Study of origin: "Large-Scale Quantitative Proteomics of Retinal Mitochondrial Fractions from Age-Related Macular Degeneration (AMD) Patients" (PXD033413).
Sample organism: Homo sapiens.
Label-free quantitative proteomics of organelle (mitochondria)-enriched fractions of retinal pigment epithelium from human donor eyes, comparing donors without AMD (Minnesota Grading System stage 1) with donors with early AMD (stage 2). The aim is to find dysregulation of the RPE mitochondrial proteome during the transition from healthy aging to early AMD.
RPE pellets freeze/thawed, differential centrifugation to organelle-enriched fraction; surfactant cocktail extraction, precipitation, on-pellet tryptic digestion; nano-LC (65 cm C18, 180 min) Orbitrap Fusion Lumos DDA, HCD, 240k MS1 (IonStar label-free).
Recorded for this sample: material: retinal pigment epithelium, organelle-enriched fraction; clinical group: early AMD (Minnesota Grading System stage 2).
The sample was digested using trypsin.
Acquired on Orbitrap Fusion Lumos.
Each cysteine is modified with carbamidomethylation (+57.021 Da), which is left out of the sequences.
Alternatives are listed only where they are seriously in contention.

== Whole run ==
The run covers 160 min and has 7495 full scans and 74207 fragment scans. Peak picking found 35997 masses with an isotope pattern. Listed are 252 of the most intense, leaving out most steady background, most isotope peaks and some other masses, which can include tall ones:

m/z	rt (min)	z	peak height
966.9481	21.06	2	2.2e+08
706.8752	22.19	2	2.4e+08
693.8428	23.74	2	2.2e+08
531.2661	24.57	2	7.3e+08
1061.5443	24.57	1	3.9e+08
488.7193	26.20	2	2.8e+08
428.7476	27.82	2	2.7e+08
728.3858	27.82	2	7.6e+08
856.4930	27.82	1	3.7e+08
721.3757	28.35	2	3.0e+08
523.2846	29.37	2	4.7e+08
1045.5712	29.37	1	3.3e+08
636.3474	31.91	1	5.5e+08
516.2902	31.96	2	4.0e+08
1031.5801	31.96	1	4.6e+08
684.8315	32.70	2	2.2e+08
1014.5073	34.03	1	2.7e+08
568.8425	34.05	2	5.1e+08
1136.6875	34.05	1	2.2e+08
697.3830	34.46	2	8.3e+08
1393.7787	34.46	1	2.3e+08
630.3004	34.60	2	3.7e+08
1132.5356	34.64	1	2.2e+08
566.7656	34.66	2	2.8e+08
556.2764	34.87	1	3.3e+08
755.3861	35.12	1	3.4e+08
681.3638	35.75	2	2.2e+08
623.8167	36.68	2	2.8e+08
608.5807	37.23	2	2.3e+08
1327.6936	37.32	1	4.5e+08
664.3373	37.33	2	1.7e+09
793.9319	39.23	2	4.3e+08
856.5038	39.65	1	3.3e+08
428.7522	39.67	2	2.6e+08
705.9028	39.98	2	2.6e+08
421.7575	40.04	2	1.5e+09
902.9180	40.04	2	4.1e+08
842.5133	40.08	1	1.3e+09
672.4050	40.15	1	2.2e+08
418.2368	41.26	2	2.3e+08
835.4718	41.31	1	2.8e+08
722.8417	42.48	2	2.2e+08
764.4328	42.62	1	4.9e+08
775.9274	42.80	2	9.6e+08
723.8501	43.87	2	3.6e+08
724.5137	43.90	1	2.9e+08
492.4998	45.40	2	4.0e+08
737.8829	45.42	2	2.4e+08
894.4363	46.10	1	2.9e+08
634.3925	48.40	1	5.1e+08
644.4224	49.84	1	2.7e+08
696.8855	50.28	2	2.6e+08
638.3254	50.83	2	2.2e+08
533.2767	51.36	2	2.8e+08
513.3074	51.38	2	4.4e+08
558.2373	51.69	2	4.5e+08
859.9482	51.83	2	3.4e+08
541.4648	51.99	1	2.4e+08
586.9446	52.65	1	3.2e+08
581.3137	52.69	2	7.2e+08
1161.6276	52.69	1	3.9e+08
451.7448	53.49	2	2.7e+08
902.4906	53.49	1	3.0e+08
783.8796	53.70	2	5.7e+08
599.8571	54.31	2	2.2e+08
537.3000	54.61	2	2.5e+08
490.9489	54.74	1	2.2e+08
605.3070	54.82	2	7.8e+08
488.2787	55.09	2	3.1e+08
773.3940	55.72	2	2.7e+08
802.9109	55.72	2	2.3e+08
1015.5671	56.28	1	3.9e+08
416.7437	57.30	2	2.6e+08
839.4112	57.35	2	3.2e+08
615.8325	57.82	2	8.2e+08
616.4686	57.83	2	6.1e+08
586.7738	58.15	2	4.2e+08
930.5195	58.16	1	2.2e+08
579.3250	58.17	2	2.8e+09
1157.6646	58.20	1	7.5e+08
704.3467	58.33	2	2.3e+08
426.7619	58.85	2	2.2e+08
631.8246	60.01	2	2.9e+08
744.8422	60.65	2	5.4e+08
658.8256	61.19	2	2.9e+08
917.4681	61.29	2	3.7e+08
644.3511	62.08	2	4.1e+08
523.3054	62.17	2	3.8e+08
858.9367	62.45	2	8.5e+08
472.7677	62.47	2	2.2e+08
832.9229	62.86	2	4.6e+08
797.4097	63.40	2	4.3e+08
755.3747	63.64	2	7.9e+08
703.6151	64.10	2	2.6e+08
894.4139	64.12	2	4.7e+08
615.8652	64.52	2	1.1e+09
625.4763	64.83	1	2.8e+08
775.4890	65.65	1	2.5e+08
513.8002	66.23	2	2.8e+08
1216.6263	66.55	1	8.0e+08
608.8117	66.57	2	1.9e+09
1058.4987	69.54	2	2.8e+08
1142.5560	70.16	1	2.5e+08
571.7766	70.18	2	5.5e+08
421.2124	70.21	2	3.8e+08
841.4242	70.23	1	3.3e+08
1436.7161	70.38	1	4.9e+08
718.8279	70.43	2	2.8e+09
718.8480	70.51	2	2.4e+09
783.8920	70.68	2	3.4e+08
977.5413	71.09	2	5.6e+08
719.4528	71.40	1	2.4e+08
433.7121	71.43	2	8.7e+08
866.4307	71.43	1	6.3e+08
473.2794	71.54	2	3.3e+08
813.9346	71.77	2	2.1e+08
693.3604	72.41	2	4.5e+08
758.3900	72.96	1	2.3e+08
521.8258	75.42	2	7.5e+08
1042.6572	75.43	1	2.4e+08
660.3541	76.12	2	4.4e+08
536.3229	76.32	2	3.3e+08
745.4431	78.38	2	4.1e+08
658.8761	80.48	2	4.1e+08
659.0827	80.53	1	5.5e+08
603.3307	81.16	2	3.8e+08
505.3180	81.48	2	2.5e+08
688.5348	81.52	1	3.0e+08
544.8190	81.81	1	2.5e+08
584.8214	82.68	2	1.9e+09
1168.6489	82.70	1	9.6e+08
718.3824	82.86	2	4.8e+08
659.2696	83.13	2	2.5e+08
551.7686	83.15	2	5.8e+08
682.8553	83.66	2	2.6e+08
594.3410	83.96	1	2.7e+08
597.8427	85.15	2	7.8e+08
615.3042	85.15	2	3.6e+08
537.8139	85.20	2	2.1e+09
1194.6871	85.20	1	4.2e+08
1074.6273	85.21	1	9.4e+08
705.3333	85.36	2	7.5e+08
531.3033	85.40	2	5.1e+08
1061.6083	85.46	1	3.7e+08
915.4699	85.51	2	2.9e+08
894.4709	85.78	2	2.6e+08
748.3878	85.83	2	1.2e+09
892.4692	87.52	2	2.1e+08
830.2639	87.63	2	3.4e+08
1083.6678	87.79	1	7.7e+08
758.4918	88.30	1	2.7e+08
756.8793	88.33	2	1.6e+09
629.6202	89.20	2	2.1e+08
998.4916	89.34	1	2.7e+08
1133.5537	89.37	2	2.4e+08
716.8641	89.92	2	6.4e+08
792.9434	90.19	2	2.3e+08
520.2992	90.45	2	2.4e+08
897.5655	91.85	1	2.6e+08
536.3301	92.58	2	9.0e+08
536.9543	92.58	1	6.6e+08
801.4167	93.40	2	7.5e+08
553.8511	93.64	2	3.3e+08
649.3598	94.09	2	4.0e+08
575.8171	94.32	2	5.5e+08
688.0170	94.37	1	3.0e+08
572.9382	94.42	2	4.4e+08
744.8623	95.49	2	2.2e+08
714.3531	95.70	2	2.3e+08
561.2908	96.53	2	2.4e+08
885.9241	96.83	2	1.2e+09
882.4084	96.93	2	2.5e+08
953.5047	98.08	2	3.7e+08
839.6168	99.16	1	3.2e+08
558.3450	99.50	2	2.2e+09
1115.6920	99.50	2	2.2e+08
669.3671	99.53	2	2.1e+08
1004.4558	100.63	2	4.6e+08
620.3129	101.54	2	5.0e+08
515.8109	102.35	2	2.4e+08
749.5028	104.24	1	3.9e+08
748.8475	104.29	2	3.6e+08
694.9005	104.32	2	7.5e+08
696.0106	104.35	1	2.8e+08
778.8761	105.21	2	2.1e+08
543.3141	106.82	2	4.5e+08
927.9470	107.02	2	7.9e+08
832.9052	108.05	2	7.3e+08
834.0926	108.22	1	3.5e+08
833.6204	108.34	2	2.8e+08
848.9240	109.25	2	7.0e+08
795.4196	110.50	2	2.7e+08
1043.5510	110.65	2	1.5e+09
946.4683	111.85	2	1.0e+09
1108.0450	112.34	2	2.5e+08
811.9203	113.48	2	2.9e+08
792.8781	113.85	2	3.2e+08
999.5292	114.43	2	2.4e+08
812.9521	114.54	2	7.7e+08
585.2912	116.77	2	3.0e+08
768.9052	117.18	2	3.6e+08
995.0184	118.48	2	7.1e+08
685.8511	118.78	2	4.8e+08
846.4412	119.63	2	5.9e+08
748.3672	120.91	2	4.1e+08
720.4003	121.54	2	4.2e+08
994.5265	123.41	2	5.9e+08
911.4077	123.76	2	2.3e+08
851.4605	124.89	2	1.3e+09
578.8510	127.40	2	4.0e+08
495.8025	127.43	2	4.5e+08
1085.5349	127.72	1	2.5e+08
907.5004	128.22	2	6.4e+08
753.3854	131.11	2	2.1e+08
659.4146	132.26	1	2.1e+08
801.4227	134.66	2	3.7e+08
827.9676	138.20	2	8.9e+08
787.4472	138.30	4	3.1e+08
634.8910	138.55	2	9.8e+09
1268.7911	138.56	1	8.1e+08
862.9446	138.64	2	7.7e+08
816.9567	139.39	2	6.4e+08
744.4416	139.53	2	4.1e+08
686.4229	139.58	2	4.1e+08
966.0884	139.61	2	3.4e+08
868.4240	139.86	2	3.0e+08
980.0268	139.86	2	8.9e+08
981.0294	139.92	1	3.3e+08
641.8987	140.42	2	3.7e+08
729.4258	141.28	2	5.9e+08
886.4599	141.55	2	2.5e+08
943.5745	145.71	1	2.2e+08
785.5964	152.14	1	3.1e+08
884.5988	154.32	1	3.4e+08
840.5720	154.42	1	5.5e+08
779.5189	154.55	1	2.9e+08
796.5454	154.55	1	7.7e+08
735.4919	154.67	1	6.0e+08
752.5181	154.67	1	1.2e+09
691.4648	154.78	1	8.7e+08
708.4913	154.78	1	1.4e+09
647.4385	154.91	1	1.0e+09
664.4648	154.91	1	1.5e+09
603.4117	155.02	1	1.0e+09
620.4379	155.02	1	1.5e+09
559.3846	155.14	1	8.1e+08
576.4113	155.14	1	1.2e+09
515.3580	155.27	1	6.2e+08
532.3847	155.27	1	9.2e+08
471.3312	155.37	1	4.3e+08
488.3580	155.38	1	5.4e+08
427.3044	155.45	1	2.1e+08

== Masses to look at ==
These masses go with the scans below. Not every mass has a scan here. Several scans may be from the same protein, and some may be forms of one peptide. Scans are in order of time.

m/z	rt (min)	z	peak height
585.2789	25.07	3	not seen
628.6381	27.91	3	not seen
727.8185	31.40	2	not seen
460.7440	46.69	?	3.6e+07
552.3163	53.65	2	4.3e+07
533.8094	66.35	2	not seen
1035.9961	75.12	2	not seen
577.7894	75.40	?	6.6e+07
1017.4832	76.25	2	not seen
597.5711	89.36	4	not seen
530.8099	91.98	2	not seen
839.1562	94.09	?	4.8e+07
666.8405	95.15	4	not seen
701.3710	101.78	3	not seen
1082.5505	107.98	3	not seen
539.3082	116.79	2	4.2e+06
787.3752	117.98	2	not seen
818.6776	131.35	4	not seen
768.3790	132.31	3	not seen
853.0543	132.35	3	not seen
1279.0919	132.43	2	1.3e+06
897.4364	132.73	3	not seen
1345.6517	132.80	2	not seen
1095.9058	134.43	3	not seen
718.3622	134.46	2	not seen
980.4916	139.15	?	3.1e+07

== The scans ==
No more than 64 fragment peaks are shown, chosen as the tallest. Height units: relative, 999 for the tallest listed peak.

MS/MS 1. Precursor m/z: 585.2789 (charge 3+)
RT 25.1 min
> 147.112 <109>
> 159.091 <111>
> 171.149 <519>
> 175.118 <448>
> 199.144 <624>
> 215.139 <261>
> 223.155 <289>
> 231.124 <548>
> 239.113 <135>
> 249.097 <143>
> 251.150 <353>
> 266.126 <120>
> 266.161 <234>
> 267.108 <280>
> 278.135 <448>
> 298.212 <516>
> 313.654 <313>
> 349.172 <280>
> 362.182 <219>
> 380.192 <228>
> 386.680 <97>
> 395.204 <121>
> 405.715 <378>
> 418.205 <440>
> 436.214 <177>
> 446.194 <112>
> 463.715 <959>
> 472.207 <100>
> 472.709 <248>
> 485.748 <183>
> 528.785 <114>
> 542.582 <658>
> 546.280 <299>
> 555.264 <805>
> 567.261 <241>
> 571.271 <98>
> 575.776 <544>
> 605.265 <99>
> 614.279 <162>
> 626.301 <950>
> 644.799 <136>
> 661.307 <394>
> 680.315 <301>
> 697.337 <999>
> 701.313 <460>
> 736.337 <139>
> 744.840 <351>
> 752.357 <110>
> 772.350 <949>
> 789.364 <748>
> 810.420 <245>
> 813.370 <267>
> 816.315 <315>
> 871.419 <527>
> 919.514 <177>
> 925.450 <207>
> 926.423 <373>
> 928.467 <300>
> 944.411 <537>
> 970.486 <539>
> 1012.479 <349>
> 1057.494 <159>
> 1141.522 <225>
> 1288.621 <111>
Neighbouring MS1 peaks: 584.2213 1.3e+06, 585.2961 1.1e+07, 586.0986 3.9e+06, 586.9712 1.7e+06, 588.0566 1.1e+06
Annotation:
  175.118 y1
  418.205 y3
  555.264 y4
  278.135 y4²⁺
  626.301 y5
  313.654 y5²⁺
  697.337 y6
  349.172 y6²⁺
  810.420 y7
  405.715 y7²⁺
  925.450 y8
  1012.479 y9
  1141.522 y10
  644.799 y11²⁺
  680.315 y12²⁺
  744.840 y13²⁺
  813.370 y14²⁺
  542.582 y14³⁺
  266.161 b2
  395.204 b3
  944.411 b8
  472.709 b8²⁺
  1057.494 b9
Peptide matches:
1. KHEAFESDLAAHQDR | near certain, 99%

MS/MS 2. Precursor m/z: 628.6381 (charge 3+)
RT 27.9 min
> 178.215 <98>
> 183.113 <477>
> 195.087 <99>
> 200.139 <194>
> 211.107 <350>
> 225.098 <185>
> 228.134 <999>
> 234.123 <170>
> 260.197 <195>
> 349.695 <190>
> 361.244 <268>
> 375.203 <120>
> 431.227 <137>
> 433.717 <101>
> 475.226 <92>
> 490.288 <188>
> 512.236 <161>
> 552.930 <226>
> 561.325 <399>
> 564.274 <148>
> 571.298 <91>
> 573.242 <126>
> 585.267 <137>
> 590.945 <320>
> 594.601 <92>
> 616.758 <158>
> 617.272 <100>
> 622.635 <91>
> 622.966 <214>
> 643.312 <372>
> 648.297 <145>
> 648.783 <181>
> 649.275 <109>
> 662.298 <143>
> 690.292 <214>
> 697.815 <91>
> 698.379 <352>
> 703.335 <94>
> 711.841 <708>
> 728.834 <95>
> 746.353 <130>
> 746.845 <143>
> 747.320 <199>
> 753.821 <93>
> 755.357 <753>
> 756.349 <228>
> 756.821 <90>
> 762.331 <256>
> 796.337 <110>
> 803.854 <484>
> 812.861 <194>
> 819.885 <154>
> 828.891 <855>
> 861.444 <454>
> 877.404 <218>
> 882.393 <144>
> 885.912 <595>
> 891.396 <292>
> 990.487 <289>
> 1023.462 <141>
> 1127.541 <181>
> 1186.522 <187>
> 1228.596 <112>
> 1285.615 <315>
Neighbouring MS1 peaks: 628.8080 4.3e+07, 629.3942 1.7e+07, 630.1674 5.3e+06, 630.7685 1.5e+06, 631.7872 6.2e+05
Annotation:
  260.197 y2
  361.244 y3
  490.288 y4
  561.325 y5
  698.379 y6
  349.695 y6²⁺
  861.444 y7
  431.227 y7²⁺
  990.487 y8
  1127.541 y9
  564.274 y9²⁺
  1228.596 y10
  1285.615 y11
  643.312 y11²⁺
  711.841 y12²⁺
  755.357 y13²⁺
  828.891 y14²⁺
  552.930 y14³⁺
  885.912 y15²⁺
  590.945 y15³⁺
  228.134 b2
  375.203 b3
  1023.462 b9
  512.236 b9²⁺
  1186.522 b10
  662.298 b11²⁺
  697.815 b12²⁺
  762.331 b13²⁺
  812.861 b14²⁺
  703.335 y12-NH3²⁺
  746.353 y13-H2O²⁺
  746.845 y13-NH3²⁺
  819.885 y14-H2O²⁺
  211.107 b2-NH3
  753.821 b13-NH3²⁺
  803.854 b14-H2O²⁺
  200.139 a2
  622.635 parent-H2O³⁺
  622.966 parent-NH3³⁺
  195.087 int(HG)
  225.098 int(SH)
Peptide matches:
1. LNFSHGTHEYHAETIK | near certain, 99%

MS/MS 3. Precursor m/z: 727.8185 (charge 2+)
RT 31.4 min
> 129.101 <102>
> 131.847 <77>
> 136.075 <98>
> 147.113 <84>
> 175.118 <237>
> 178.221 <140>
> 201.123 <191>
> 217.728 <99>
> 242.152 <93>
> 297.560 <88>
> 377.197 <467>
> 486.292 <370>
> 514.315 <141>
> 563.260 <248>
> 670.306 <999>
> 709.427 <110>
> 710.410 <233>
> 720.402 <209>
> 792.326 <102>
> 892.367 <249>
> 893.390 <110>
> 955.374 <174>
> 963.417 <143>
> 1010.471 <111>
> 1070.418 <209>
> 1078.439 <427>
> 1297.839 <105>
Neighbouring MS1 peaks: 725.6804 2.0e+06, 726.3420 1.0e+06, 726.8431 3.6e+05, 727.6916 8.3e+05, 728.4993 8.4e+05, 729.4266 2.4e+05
Annotation:
  175.118 y1
  377.197 y3
  563.260 y5
  792.326 y7
  1070.418 y9
  670.306 y11²⁺
  892.367 b7
  963.417 b8
  1078.439 b9
  201.123 a2
  136.075 imm Y
Peptide matches:
1. DIRDYNDADMAR | near certain, 99%

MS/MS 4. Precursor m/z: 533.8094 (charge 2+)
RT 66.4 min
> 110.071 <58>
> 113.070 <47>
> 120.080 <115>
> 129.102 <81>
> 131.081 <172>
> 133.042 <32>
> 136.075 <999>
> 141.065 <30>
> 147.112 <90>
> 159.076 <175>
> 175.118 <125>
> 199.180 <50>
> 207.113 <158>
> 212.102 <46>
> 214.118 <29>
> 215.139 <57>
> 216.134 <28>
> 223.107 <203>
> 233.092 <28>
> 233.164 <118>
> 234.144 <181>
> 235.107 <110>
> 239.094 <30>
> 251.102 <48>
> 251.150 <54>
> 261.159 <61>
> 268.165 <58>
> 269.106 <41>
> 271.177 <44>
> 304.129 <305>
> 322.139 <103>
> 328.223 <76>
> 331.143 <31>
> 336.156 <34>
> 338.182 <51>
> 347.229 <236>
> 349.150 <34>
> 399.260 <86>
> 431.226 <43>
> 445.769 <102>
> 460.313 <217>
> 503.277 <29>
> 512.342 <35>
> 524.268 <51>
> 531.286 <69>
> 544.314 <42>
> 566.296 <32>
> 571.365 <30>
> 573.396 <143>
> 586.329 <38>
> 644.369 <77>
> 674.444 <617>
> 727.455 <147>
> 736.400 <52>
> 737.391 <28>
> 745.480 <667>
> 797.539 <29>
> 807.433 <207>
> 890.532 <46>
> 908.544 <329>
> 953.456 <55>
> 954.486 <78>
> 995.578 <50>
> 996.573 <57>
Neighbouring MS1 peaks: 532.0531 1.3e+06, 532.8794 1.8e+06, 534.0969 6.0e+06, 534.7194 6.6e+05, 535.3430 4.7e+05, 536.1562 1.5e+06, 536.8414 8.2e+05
Annotation:
  147.112 y1
  234.144 y2
  347.229 y3
  460.313 y4
  573.396 y5
  674.444 y6
  745.480 y7
  908.544 y8
  995.578 y9
  159.076 b2
  322.139 b3
  129.102 y1-H2O
  216.134 y2-H2O
  890.532 y8-H2O
  445.769 y8-H2O²⁺
  141.065 b2-H2O
  304.129 b3-H2O
  131.081 a2
  207.113 int(YA-CO)
  215.139 int(TI)
  223.107 int(SY-CO)
  233.092 int(SY-H2O)
  235.107 int(YA)
  251.102 int(SY)
  328.223 int(TII)
  336.156 int(YAT)
  399.260 int(ATII)
  136.075 imm Y
  996.573 y9 iso1
Peptide matches:
1. ASYATIILSK | near certain, 99%

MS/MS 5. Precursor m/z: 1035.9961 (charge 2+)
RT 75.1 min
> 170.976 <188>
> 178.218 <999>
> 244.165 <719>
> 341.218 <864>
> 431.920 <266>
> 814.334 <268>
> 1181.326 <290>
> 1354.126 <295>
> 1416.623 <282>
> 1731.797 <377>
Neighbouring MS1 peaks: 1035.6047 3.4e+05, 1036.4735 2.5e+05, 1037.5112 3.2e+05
Annotation:
  244.165 y2
  341.218 y3
Peptide matches:
1. SADWVSDWSSRPENIPPK | toss-up, 60%

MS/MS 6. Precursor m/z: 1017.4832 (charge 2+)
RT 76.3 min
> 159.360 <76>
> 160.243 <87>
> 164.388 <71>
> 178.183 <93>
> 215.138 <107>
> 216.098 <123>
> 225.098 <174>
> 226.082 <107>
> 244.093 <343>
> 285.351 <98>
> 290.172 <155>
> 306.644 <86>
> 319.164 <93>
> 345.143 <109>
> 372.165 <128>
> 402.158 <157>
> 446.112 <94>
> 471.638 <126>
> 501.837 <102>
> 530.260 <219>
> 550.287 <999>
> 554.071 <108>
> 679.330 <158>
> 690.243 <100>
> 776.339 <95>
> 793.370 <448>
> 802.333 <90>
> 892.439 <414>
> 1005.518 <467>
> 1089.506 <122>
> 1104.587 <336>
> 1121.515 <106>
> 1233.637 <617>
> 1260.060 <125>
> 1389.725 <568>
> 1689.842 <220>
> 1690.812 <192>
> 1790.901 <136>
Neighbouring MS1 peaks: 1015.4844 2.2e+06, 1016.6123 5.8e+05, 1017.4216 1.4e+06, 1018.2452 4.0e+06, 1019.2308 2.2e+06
Annotation:
  290.172 y2
  550.287 y4
  679.330 y5
  793.370 y6
  892.439 y7
  1005.518 y8
  1104.587 y9
  1233.637 y10
  1389.725 y12
  1689.842 y16
  1790.901 y17
  244.093 b2
  345.143 b3
  402.158 b4
  776.339 y6-NH3
  226.082 b2-H2O
  216.098 a2
Peptide matches:
1. NETGGGEGVEVLVNEPYE[Methyl]K | very likely, 90%

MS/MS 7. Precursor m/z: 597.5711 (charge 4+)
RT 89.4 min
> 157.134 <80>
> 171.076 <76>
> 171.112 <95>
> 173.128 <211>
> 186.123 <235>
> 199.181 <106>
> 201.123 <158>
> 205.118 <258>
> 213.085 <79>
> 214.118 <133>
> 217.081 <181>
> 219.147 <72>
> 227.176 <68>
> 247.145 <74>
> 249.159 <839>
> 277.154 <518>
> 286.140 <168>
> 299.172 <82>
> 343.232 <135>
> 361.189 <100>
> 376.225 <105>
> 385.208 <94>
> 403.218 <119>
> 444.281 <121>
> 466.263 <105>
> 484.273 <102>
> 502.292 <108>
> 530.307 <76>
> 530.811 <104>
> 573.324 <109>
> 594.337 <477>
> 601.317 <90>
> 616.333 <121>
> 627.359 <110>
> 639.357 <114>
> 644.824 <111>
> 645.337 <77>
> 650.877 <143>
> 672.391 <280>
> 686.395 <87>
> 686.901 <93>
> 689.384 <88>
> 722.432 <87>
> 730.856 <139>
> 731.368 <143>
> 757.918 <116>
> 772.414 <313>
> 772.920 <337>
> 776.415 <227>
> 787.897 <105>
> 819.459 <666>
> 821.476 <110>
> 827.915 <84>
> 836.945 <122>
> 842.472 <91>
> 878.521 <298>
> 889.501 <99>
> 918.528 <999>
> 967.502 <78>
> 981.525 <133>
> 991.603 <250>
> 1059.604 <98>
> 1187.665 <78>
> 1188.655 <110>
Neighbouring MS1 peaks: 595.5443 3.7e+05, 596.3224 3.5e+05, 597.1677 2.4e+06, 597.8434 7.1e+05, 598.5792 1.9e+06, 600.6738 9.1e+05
Annotation:
  639.357 y5
  776.415 y6
  889.501 y7
  1059.604 y9
  530.307 y9²⁺
  1187.665 y11
  594.337 y11²⁺
  650.877 y12²⁺
  686.395 y13²⁺
  772.414 y15²⁺
  836.945 y16²⁺
  403.218 b4
  502.292 b5
  616.333 b6
  286.140 b3-H2O
  385.208 b4-H2O
  484.273 b5-H2O
  299.172 int(LGAG)
  686.901 y13²⁺ iso1
  772.920 y15²⁺ iso1
Peptide matches:
1. TTTVVNVEGDALGAGILHHLNQK | near certain, 99%

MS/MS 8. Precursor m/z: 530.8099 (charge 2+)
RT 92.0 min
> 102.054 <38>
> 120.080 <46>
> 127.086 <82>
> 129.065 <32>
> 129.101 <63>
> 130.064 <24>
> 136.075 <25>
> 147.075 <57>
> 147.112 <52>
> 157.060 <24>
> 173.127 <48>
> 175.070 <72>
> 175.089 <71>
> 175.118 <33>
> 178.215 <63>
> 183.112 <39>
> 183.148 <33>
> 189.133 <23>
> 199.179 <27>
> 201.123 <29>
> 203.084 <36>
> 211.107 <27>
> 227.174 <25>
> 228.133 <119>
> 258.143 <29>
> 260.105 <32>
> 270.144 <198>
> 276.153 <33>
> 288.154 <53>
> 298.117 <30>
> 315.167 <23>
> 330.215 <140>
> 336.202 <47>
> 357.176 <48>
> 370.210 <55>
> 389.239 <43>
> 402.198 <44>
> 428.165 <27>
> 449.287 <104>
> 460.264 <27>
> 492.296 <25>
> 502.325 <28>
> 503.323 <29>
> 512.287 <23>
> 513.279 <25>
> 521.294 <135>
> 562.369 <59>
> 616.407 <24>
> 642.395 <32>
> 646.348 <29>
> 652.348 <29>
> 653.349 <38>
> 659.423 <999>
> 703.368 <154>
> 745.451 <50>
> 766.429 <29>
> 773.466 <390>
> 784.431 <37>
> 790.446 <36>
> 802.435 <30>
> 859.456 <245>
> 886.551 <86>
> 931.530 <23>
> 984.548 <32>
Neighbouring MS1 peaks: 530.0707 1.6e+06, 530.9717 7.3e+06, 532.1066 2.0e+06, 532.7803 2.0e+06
Annotation:
  189.133 y1
  336.202 y2
  449.287 y3
  562.369 y4
  659.423 y5
  330.215 y5²⁺
  773.466 y6
  886.551 y7
  175.070 b2
  288.154 b3
  402.198 b4
  642.395 y5-NH3
  157.060 b2-H2O
  270.144 b3-H2O
  147.075 a2
  173.127 int(SL-CO)
  183.112 int(SL-H2O)
  199.179 int(IL-CO)
  201.123 int(SL)
  227.174 int(IL)
  228.133 int(LN)
  315.167 int(SLN)
  120.080 imm F
Peptide matches:
1. SSLNPILFR[Methyl] | very likely, 85%

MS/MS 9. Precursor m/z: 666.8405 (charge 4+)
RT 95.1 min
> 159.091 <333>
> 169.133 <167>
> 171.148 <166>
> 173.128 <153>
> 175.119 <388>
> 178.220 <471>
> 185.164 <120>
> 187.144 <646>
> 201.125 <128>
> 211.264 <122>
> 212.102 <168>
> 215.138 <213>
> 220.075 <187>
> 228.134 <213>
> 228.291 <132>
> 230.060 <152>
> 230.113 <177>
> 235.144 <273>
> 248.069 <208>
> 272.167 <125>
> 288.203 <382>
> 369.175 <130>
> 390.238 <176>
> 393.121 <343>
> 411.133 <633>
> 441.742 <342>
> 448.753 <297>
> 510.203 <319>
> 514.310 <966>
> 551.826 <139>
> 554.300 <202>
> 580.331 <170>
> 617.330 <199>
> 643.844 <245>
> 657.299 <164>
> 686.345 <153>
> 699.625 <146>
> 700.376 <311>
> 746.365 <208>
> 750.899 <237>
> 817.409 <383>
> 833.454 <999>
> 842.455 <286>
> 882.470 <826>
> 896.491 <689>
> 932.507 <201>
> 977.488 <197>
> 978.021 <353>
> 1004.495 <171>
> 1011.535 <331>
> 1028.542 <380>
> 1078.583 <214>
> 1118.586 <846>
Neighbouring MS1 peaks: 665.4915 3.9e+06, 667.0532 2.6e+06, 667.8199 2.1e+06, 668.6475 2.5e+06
Annotation:
  175.119 y1
  514.310 y4
  700.376 y6
  896.491 y8
  448.753 y8²⁺
  1011.535 y9
  643.844 y11²⁺
  750.899 y13²⁺
  978.021 y18²⁺
  1028.542 y19²⁺
  248.069 b2
  411.133 b3
  510.203 b4
  1118.586 y21-H2O²⁺
  230.060 b2-H2O
  393.121 b3-H2O
  220.075 a2
  173.128 int(VT-CO)
  201.125 int(VT)
  212.102 int(PN)
  228.134 int(GLG)
Peptide matches:
1. CSYVVTNGLGIN[Deamidated]VFKDPVADPNKR | toss-up, 50%
2. CSYVVTN[Deamidated]GLGINVFKDPVADPNKR | toss-up, 45%

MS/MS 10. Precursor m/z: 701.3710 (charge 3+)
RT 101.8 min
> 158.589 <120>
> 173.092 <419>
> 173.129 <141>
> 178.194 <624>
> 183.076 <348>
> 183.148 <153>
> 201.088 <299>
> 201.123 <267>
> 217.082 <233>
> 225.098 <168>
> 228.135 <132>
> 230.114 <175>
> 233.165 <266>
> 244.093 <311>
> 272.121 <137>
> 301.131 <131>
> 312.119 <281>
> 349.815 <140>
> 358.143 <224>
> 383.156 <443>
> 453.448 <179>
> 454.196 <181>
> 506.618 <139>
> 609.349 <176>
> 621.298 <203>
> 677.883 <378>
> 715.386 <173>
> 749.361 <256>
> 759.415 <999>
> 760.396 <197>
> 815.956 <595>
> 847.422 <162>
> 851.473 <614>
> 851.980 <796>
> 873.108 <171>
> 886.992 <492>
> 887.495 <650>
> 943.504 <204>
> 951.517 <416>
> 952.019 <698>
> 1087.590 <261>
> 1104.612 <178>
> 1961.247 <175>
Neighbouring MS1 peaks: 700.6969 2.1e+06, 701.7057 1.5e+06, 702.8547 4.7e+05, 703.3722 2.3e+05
Annotation:
  1104.612 y8
  609.349 y9²⁺
  677.883 y10²⁺
  759.415 y11²⁺
  815.956 y12²⁺
  851.473 y13²⁺
  886.992 y14²⁺
  951.517 y15²⁺
  201.088 b2
  1087.590 y8-NH3
  183.076 b2-H2O
  312.119 b3-H2O
  383.156 b4-H2O
  454.196 b5-H2O
  173.092 a2
  301.131 int(YH)
  851.980 y13²⁺ iso1
  887.495 y14²⁺ iso1
  952.019 y15²⁺ iso1
Peptide matches:
1. EAEAAIYHLQLFEELR[Methyl]R | toss-up, 50%
2. EAEAAIYHLQLFE[Methyl]ELRR | long shot, 15%
3. EAEAAIYHLQLFEE[Methyl]LRR | long shot, 15%
4. EAEAAIYHLQLFEELRR[Methyl] | long shot, 5%

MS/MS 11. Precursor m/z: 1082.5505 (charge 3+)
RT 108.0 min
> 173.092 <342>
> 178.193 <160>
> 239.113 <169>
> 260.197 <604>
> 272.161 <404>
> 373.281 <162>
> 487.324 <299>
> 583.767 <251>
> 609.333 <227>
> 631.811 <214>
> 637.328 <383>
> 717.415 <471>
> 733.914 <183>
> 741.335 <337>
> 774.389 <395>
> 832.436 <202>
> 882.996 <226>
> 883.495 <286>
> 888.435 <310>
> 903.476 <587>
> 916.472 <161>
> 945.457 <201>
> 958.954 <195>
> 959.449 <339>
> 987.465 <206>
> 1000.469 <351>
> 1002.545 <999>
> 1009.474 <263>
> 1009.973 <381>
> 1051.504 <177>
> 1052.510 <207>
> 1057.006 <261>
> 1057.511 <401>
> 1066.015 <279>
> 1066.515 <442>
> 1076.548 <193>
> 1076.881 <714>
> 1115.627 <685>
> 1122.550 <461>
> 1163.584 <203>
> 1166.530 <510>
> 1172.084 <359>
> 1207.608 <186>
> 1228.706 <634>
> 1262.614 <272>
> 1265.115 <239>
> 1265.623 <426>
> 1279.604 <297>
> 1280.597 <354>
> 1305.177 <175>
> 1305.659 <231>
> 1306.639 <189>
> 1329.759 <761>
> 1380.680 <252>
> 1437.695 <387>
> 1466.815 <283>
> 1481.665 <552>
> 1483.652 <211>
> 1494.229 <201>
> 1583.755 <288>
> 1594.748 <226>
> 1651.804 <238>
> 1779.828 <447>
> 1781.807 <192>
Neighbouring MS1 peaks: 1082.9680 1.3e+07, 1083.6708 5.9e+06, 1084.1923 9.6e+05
Annotation:
  260.197 y2
  373.281 y3
  487.324 y4
  717.415 y6
  832.436 y7
  903.476 y8
  1002.545 y9
  1115.627 y10
  1228.706 y11
  1329.759 y12
  1466.815 y13
  733.914 y13²⁺
  882.996 y16²⁺
  1305.177 y23²⁺
  173.092 b2
  272.161 b3
  637.328 b6
  774.389 b7
  888.435 b8
  1051.504 b9
  1166.530 b10
  583.767 b10²⁺
  1279.604 b11
  1481.665 b13
  741.335 b13²⁺
  1594.748 b14
  1779.828 b16
  958.954 b17²⁺
  1009.474 b18²⁺
  1066.015 b19²⁺
  1122.550 b20²⁺
  1172.084 b21²⁺
  1207.608 b22²⁺
  1265.115 b23²⁺
  1000.469 b18-H2O²⁺
  1057.006 b19-H2O²⁺
  1057.511 b19-NH3²⁺
  1163.584 b21-NH3²⁺
  1306.639 b24-H2O²⁺
  609.333 a6
  1076.548 parent-H2O³⁺
  1076.881 parent-NH3³⁺
  239.113 int(HT)
  883.495 y16²⁺ iso1
  959.449 b17²⁺ iso1
  1009.973 b18²⁺ iso1
  1052.510 b9 iso1
  1066.515 b19²⁺ iso1
  1265.623 b23²⁺ iso1
  1280.597 b11 iso1
Peptide matches:
1. TAVIDHHNYDISDLGQHTLIVADTENLLK | near certain, 99%

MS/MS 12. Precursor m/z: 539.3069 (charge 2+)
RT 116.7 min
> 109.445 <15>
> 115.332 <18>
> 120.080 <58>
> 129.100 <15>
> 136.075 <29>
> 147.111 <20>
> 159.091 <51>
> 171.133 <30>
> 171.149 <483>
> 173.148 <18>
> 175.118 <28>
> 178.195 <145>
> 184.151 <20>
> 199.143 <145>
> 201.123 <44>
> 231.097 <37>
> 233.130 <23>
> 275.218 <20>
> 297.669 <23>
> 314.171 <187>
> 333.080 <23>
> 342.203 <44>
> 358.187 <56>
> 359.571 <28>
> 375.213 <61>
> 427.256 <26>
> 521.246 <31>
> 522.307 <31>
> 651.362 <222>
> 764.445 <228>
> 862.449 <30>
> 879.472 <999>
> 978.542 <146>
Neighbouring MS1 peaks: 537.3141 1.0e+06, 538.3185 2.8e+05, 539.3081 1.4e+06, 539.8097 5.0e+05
Annotation:
  375.213 y2
  651.362 y4
  764.445 y5
  879.472 y6
  978.542 y7
  199.143 b2
  314.171 b3
  427.256 b4
  358.187 y2-NH3
  521.246 y3-NH3
  862.449 y6-NH3
  171.149 a2
  342.203 int(DLL)
  136.075 imm Y
  159.091 imm W
Peptide matches:
1. VVDLLYWR[Methyl] | likely, 70%

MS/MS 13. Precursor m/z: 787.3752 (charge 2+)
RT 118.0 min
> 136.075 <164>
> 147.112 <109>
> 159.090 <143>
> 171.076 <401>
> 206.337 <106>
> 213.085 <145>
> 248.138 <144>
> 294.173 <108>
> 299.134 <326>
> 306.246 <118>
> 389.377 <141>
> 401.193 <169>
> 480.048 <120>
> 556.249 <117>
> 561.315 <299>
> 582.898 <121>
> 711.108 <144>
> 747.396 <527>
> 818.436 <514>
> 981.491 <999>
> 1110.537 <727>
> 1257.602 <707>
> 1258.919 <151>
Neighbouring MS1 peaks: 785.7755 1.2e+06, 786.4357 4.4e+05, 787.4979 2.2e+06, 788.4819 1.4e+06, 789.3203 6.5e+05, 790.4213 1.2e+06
Annotation:
  561.315 y4
  747.396 y5
  818.436 y6
  981.491 y7
  1110.537 y8
  1257.602 y9
  171.076 b2-H2O
  299.134 b3-H2O
  136.075 imm Y
  159.090 imm W
Peptide matches:
1. STQFEYAWCLVR[Methyl] | very likely, 85%

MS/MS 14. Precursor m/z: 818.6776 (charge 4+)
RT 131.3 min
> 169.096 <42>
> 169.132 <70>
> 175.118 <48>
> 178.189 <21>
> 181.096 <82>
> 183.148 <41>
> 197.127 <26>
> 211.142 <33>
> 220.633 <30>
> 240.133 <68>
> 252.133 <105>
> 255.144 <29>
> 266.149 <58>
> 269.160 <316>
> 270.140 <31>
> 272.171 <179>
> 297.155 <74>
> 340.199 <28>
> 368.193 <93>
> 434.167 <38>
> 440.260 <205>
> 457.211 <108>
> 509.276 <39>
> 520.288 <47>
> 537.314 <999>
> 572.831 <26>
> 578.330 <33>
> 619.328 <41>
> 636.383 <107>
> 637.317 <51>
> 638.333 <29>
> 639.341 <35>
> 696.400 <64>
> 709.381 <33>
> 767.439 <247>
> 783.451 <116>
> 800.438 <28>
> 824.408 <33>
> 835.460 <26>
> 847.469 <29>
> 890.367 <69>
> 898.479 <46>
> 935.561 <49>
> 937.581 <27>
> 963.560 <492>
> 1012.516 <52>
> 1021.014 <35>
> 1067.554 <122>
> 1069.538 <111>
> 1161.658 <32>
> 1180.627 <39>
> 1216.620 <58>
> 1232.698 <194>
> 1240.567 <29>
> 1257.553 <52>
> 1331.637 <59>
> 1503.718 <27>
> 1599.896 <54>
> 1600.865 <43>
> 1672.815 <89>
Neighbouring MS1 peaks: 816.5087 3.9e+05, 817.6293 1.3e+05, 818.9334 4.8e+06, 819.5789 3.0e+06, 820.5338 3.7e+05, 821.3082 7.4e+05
Annotation:
  175.118 y1
  272.171 y2
  440.260 y4
  220.633 y4²⁺
  537.314 y5
  269.160 y5²⁺
  636.383 y6
  783.451 y7
  898.479 y8
  1012.516 y9
  1069.538 y10
  1216.620 y11
  1331.637 y12
  1672.815 y15
  696.400 b8
  767.439 b9
  963.560 b11
  1161.658 b13
  1232.698 b14
  1599.896 b19
  800.438 b19²⁺
  255.144 y2-NH3
  520.288 y5-NH3
  847.469 b10-NH3
  935.561 a11
  169.096 int(PA)
  169.132 int(PV-CO)
  183.148 int(PL-CO)
  197.127 int(PV)
  211.142 int(PL)
  240.133 int(PAA)
  266.149 int(PPA)
  297.155 int(PAAG)
  368.193 int(PAAGA)
  434.167 int(DFGN)
  457.211 int(PLMD)
Peptide matches:
1. KPAAGLSAAPVPTAPAAGAPLMDFGNDFVPPAPR | near certain, 99%

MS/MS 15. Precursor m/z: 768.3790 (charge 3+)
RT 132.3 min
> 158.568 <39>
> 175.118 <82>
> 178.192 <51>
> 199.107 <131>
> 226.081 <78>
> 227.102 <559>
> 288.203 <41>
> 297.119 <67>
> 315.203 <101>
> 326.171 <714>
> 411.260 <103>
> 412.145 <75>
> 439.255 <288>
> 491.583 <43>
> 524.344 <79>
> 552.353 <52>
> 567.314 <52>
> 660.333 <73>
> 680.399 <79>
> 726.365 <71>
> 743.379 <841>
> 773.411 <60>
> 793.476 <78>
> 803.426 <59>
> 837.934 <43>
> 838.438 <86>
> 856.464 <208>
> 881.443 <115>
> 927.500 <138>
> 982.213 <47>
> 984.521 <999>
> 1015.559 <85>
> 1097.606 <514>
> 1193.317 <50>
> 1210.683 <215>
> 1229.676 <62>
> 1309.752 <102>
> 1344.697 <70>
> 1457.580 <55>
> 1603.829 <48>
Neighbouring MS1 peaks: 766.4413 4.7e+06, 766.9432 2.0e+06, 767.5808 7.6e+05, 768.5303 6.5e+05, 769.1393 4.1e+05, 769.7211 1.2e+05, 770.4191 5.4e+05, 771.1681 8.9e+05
Annotation:
  175.118 y1
  288.203 y2
  660.333 y5
  773.411 y6
  1015.559 y8
  1229.676 y10
  1344.697 y11
  1603.829 y13
  837.934 y14²⁺
  881.443 y15²⁺
  226.081 b2-NH3
  297.119 b3-NH3
  412.145 b4-NH3
  838.438 y14²⁺ iso1
Peptide matches:
1. QNADISAMQDTINKLENELR | very likely, 90%

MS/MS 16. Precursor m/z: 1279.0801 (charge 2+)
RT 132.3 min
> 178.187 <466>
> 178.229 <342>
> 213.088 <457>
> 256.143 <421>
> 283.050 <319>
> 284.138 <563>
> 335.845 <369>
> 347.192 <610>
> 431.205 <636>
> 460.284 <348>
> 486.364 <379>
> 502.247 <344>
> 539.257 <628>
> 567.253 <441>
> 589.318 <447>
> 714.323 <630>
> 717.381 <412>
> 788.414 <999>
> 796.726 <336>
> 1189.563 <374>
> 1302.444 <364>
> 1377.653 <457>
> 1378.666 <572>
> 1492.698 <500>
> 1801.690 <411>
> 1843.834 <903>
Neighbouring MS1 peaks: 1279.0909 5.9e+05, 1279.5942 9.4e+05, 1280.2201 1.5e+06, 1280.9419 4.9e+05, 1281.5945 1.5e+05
Annotation:
  347.192 y3
  460.284 y4
  589.318 y5
  717.381 y6
  788.414 y7
  1377.653 y12
  1492.698 y13
  1843.834 y16
  567.253 b5
  714.323 b6
  539.257 a5
  213.088 int(PD)
  256.143 int(PW-CO)
  284.138 int(PW)
  431.205 int(PWF)
  1378.666 y12 iso1
Peptide matches:
1. APDPWFSTYDSTCQIAQEIAEK | very likely, 90%

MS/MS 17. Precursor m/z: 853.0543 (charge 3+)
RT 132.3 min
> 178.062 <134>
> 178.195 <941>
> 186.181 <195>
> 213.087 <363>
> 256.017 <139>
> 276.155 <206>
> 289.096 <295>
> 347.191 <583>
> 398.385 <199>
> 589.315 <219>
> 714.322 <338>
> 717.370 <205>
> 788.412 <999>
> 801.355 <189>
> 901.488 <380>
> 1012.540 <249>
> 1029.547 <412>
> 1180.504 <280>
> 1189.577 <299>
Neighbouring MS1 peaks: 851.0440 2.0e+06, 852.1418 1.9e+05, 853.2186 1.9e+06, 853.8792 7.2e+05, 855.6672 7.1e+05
Same neutral mass as scan 16, at another charge and at about the same time. Recurring here: that scan's b6, y3, y5, y6 and y7.
Annotation:
  276.155 y2
  347.191 y3
  589.315 y5
  717.370 y6
  788.412 y7
  901.488 y8
  1029.547 y9
  1189.577 y10
  714.322 b6
  801.355 b7
  1180.504 b10
  1012.540 y9-NH3
  213.087 int(PD)
  289.096 int(CQ)
Peptide matches:
1. APDPWFSTYDSTCQIAQEIAEK | near certain, 99%

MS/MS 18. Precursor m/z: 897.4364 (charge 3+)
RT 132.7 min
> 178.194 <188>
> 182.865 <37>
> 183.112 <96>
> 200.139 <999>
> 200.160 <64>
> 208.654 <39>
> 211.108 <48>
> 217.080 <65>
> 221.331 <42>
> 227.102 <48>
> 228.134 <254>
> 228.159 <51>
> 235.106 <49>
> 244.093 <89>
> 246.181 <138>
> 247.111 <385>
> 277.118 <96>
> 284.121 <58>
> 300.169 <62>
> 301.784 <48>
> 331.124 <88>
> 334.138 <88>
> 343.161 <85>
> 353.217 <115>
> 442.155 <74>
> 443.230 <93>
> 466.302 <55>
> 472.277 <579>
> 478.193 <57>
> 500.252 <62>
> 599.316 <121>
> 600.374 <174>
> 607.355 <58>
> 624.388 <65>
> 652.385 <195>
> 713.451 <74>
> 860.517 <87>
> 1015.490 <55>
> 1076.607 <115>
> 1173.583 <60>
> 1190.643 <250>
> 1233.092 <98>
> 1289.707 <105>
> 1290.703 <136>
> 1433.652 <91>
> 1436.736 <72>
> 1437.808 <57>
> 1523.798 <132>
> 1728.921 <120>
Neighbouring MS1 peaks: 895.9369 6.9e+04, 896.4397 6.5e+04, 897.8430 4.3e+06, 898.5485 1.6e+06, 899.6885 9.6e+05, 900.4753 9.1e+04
Annotation:
  246.181 y2
  472.277 y4
  600.374 y5
  713.451 y6
  860.517 y7
  1076.607 y9
  1190.643 y10
  1289.707 y11
  1523.798 y13
  228.134 b2
  343.161 b3
  211.108 b2-NH3
  200.139 a2
  217.080 int(SE)
  227.102 int(PE)
  235.106 int(FS)
  244.093 int(DQ)
  277.118 int(EF)
  331.124 int(DQS)
  334.138 int(FEG)
  478.193 int(NSEF)
  1290.703 y11 iso1
Peptide matches:
1. NIDQSEFEGFSFVNSEFLKPEVK | near certain, 99%

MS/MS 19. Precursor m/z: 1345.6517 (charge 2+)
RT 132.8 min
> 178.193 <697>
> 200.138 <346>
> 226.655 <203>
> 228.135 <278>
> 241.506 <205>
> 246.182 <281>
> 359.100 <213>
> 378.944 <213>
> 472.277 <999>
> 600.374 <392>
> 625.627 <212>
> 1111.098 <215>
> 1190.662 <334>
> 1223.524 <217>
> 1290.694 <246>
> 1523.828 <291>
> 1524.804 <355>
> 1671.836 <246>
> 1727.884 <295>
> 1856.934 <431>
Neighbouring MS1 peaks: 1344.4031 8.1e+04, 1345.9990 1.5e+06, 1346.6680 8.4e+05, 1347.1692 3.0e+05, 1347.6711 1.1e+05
Same neutral mass as scan 18, in a different charge state and at about the same time. Shared peaks include scan 18's b2, y2, y4, y5, y10 and y13.
Annotation:
  246.182 y2
  472.277 y4
  600.374 y5
  1190.662 y10
  1523.828 y13
  1727.884 y15
  1856.934 y16
  228.135 b2
  200.138 a2
Peptide matches:
1. NIDQSEFEGFSFVNSEFLKPEVK | very likely, 90%

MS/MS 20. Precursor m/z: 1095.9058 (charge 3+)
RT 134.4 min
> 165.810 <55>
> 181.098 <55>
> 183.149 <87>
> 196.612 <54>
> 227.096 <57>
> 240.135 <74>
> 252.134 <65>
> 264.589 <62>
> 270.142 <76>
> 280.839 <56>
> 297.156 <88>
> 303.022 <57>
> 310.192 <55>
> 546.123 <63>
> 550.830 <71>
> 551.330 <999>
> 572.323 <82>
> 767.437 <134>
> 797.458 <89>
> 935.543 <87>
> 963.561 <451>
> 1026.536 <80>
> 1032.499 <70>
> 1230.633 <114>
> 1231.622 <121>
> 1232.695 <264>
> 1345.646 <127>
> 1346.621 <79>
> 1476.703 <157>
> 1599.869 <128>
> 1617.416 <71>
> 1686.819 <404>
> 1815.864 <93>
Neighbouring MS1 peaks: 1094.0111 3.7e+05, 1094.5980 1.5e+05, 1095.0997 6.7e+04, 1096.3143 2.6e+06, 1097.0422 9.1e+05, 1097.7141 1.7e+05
Annotation:
  551.330 y5
  797.458 y7
  1026.536 y9
  1230.633 y11
  1345.646 y12
  1476.703 y13
  1686.819 y15
  767.437 b9
  963.561 b11
  1232.695 b14
  1599.869 b19
  572.323 b13-H2O²⁺
  240.135 int(PAA)
  252.134 int(PTA-H2O)
  270.142 int(PTA)
  297.156 int(PAAG)
Peptide matches:
1. KPAAGLSAAPVPTAPAAGAPLMDFGNDFVPPAPR[Methyl] | long shot, 35%

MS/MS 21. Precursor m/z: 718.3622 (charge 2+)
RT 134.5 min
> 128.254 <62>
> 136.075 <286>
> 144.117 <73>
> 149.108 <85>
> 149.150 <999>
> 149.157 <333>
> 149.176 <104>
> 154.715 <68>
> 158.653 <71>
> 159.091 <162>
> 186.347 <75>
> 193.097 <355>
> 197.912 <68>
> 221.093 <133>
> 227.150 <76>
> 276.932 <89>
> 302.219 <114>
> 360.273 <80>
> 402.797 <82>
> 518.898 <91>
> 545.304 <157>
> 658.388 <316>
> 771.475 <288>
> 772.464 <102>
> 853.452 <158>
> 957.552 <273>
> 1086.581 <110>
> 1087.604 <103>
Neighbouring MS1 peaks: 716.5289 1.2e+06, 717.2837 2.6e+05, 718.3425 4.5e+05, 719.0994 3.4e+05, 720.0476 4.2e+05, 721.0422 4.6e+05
Annotation:
  302.219 y2
  545.304 y4
  658.388 y5
  771.475 y6
  957.552 y7
  221.093 b2
  193.097 a2
  136.075 imm Y
  159.091 imm W
Peptide matches:
1. GYEEWLLNEIR[Methyl] | likely, 70%
2. GYEEWLLNE[Methyl]IR | long shot, 15%

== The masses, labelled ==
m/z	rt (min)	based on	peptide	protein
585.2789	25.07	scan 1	KHEAFESDLAAHQDR	ACTN4 (or a close relative)
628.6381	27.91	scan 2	LNFSHGTHEYHAETIK	PKM
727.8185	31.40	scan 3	DIRDYNDADMAR	MESD
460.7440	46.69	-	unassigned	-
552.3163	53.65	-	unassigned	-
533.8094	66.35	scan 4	ASYATIILSK	MGST1
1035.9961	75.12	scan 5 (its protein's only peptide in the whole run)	SADWVSDWSSRPENIPPK (uncertain)	BNIP3L, if the peptide is right (rests on one peptide)
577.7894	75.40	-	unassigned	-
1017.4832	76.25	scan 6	NETGGGEGVEVLVNEPYE[Methyl]K	PITPNA
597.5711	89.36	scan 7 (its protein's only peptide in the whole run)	TTTVVNVEGDALGAGILHHLNQK	SLC1A4 (rests on one peptide)
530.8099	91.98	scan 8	SSLNPILFR[Methyl]	DDOST
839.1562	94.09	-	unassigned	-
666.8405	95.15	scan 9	CSYVVTNGLGIN[Deamidated]VFKDPVADPNKR (site uncertain)	NAMPT
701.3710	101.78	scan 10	EAEAAIYHLQLFEELR[Methyl]R (site uncertain)	PKM
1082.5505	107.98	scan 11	TAVIDHHNYDISDLGQHTLIVADTENLLK	DDOST
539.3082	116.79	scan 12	VVDLLYWR[Methyl] (uncertain)	RTN4, if the peptide is right
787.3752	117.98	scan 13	STQFEYAWCLVR[Methyl]	FIS1
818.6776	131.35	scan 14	KPAAGLSAAPVPTAPAAGAPLMDFGNDFVPPAPR	RTN4
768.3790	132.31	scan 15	QNADISAMQDTINKLENELR	NEFL
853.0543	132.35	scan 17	APDPWFSTYDSTCQIAQEIAEK	STX8
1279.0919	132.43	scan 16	APDPWFSTYDSTCQIAQEIAEK	STX8
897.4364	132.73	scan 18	NIDQSEFEGFSFVNSEFLKPEVK	PRKCB
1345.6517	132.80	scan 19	NIDQSEFEGFSFVNSEFLKPEVK	PRKCB
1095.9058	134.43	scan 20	KPAAGLSAAPVPTAPAAGAPLMDFGNDFVPPAPR[Methyl] (only a guess)	RTN4, if the peptide is right
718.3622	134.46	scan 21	GYEEWLLNEIR[Methyl] (site uncertain)	ACTN4 (or a close relative)
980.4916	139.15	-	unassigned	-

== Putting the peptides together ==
- Scans 1 and 21: 2 peptides of Alpha-actinin-4 (ACTN4, O43707). These scans cover residues 396-406 and 455-469 of its 911 residues. Each could also come from a close relative.
- Scans 2 and 10: 2 peptides of Pyruvate kinase PKM (PKM, P14618). These scans cover residues 74-89 and 384-400 of its 531 residues.
- Scans 8 and 11: 2 peptides of Dolichyl-diphosphooligosaccharide--protein glycosyltransferase 48 kDa subunit (DDOST, P39656). These scans cover residues 154-182 and 190-198 of its 456 residues.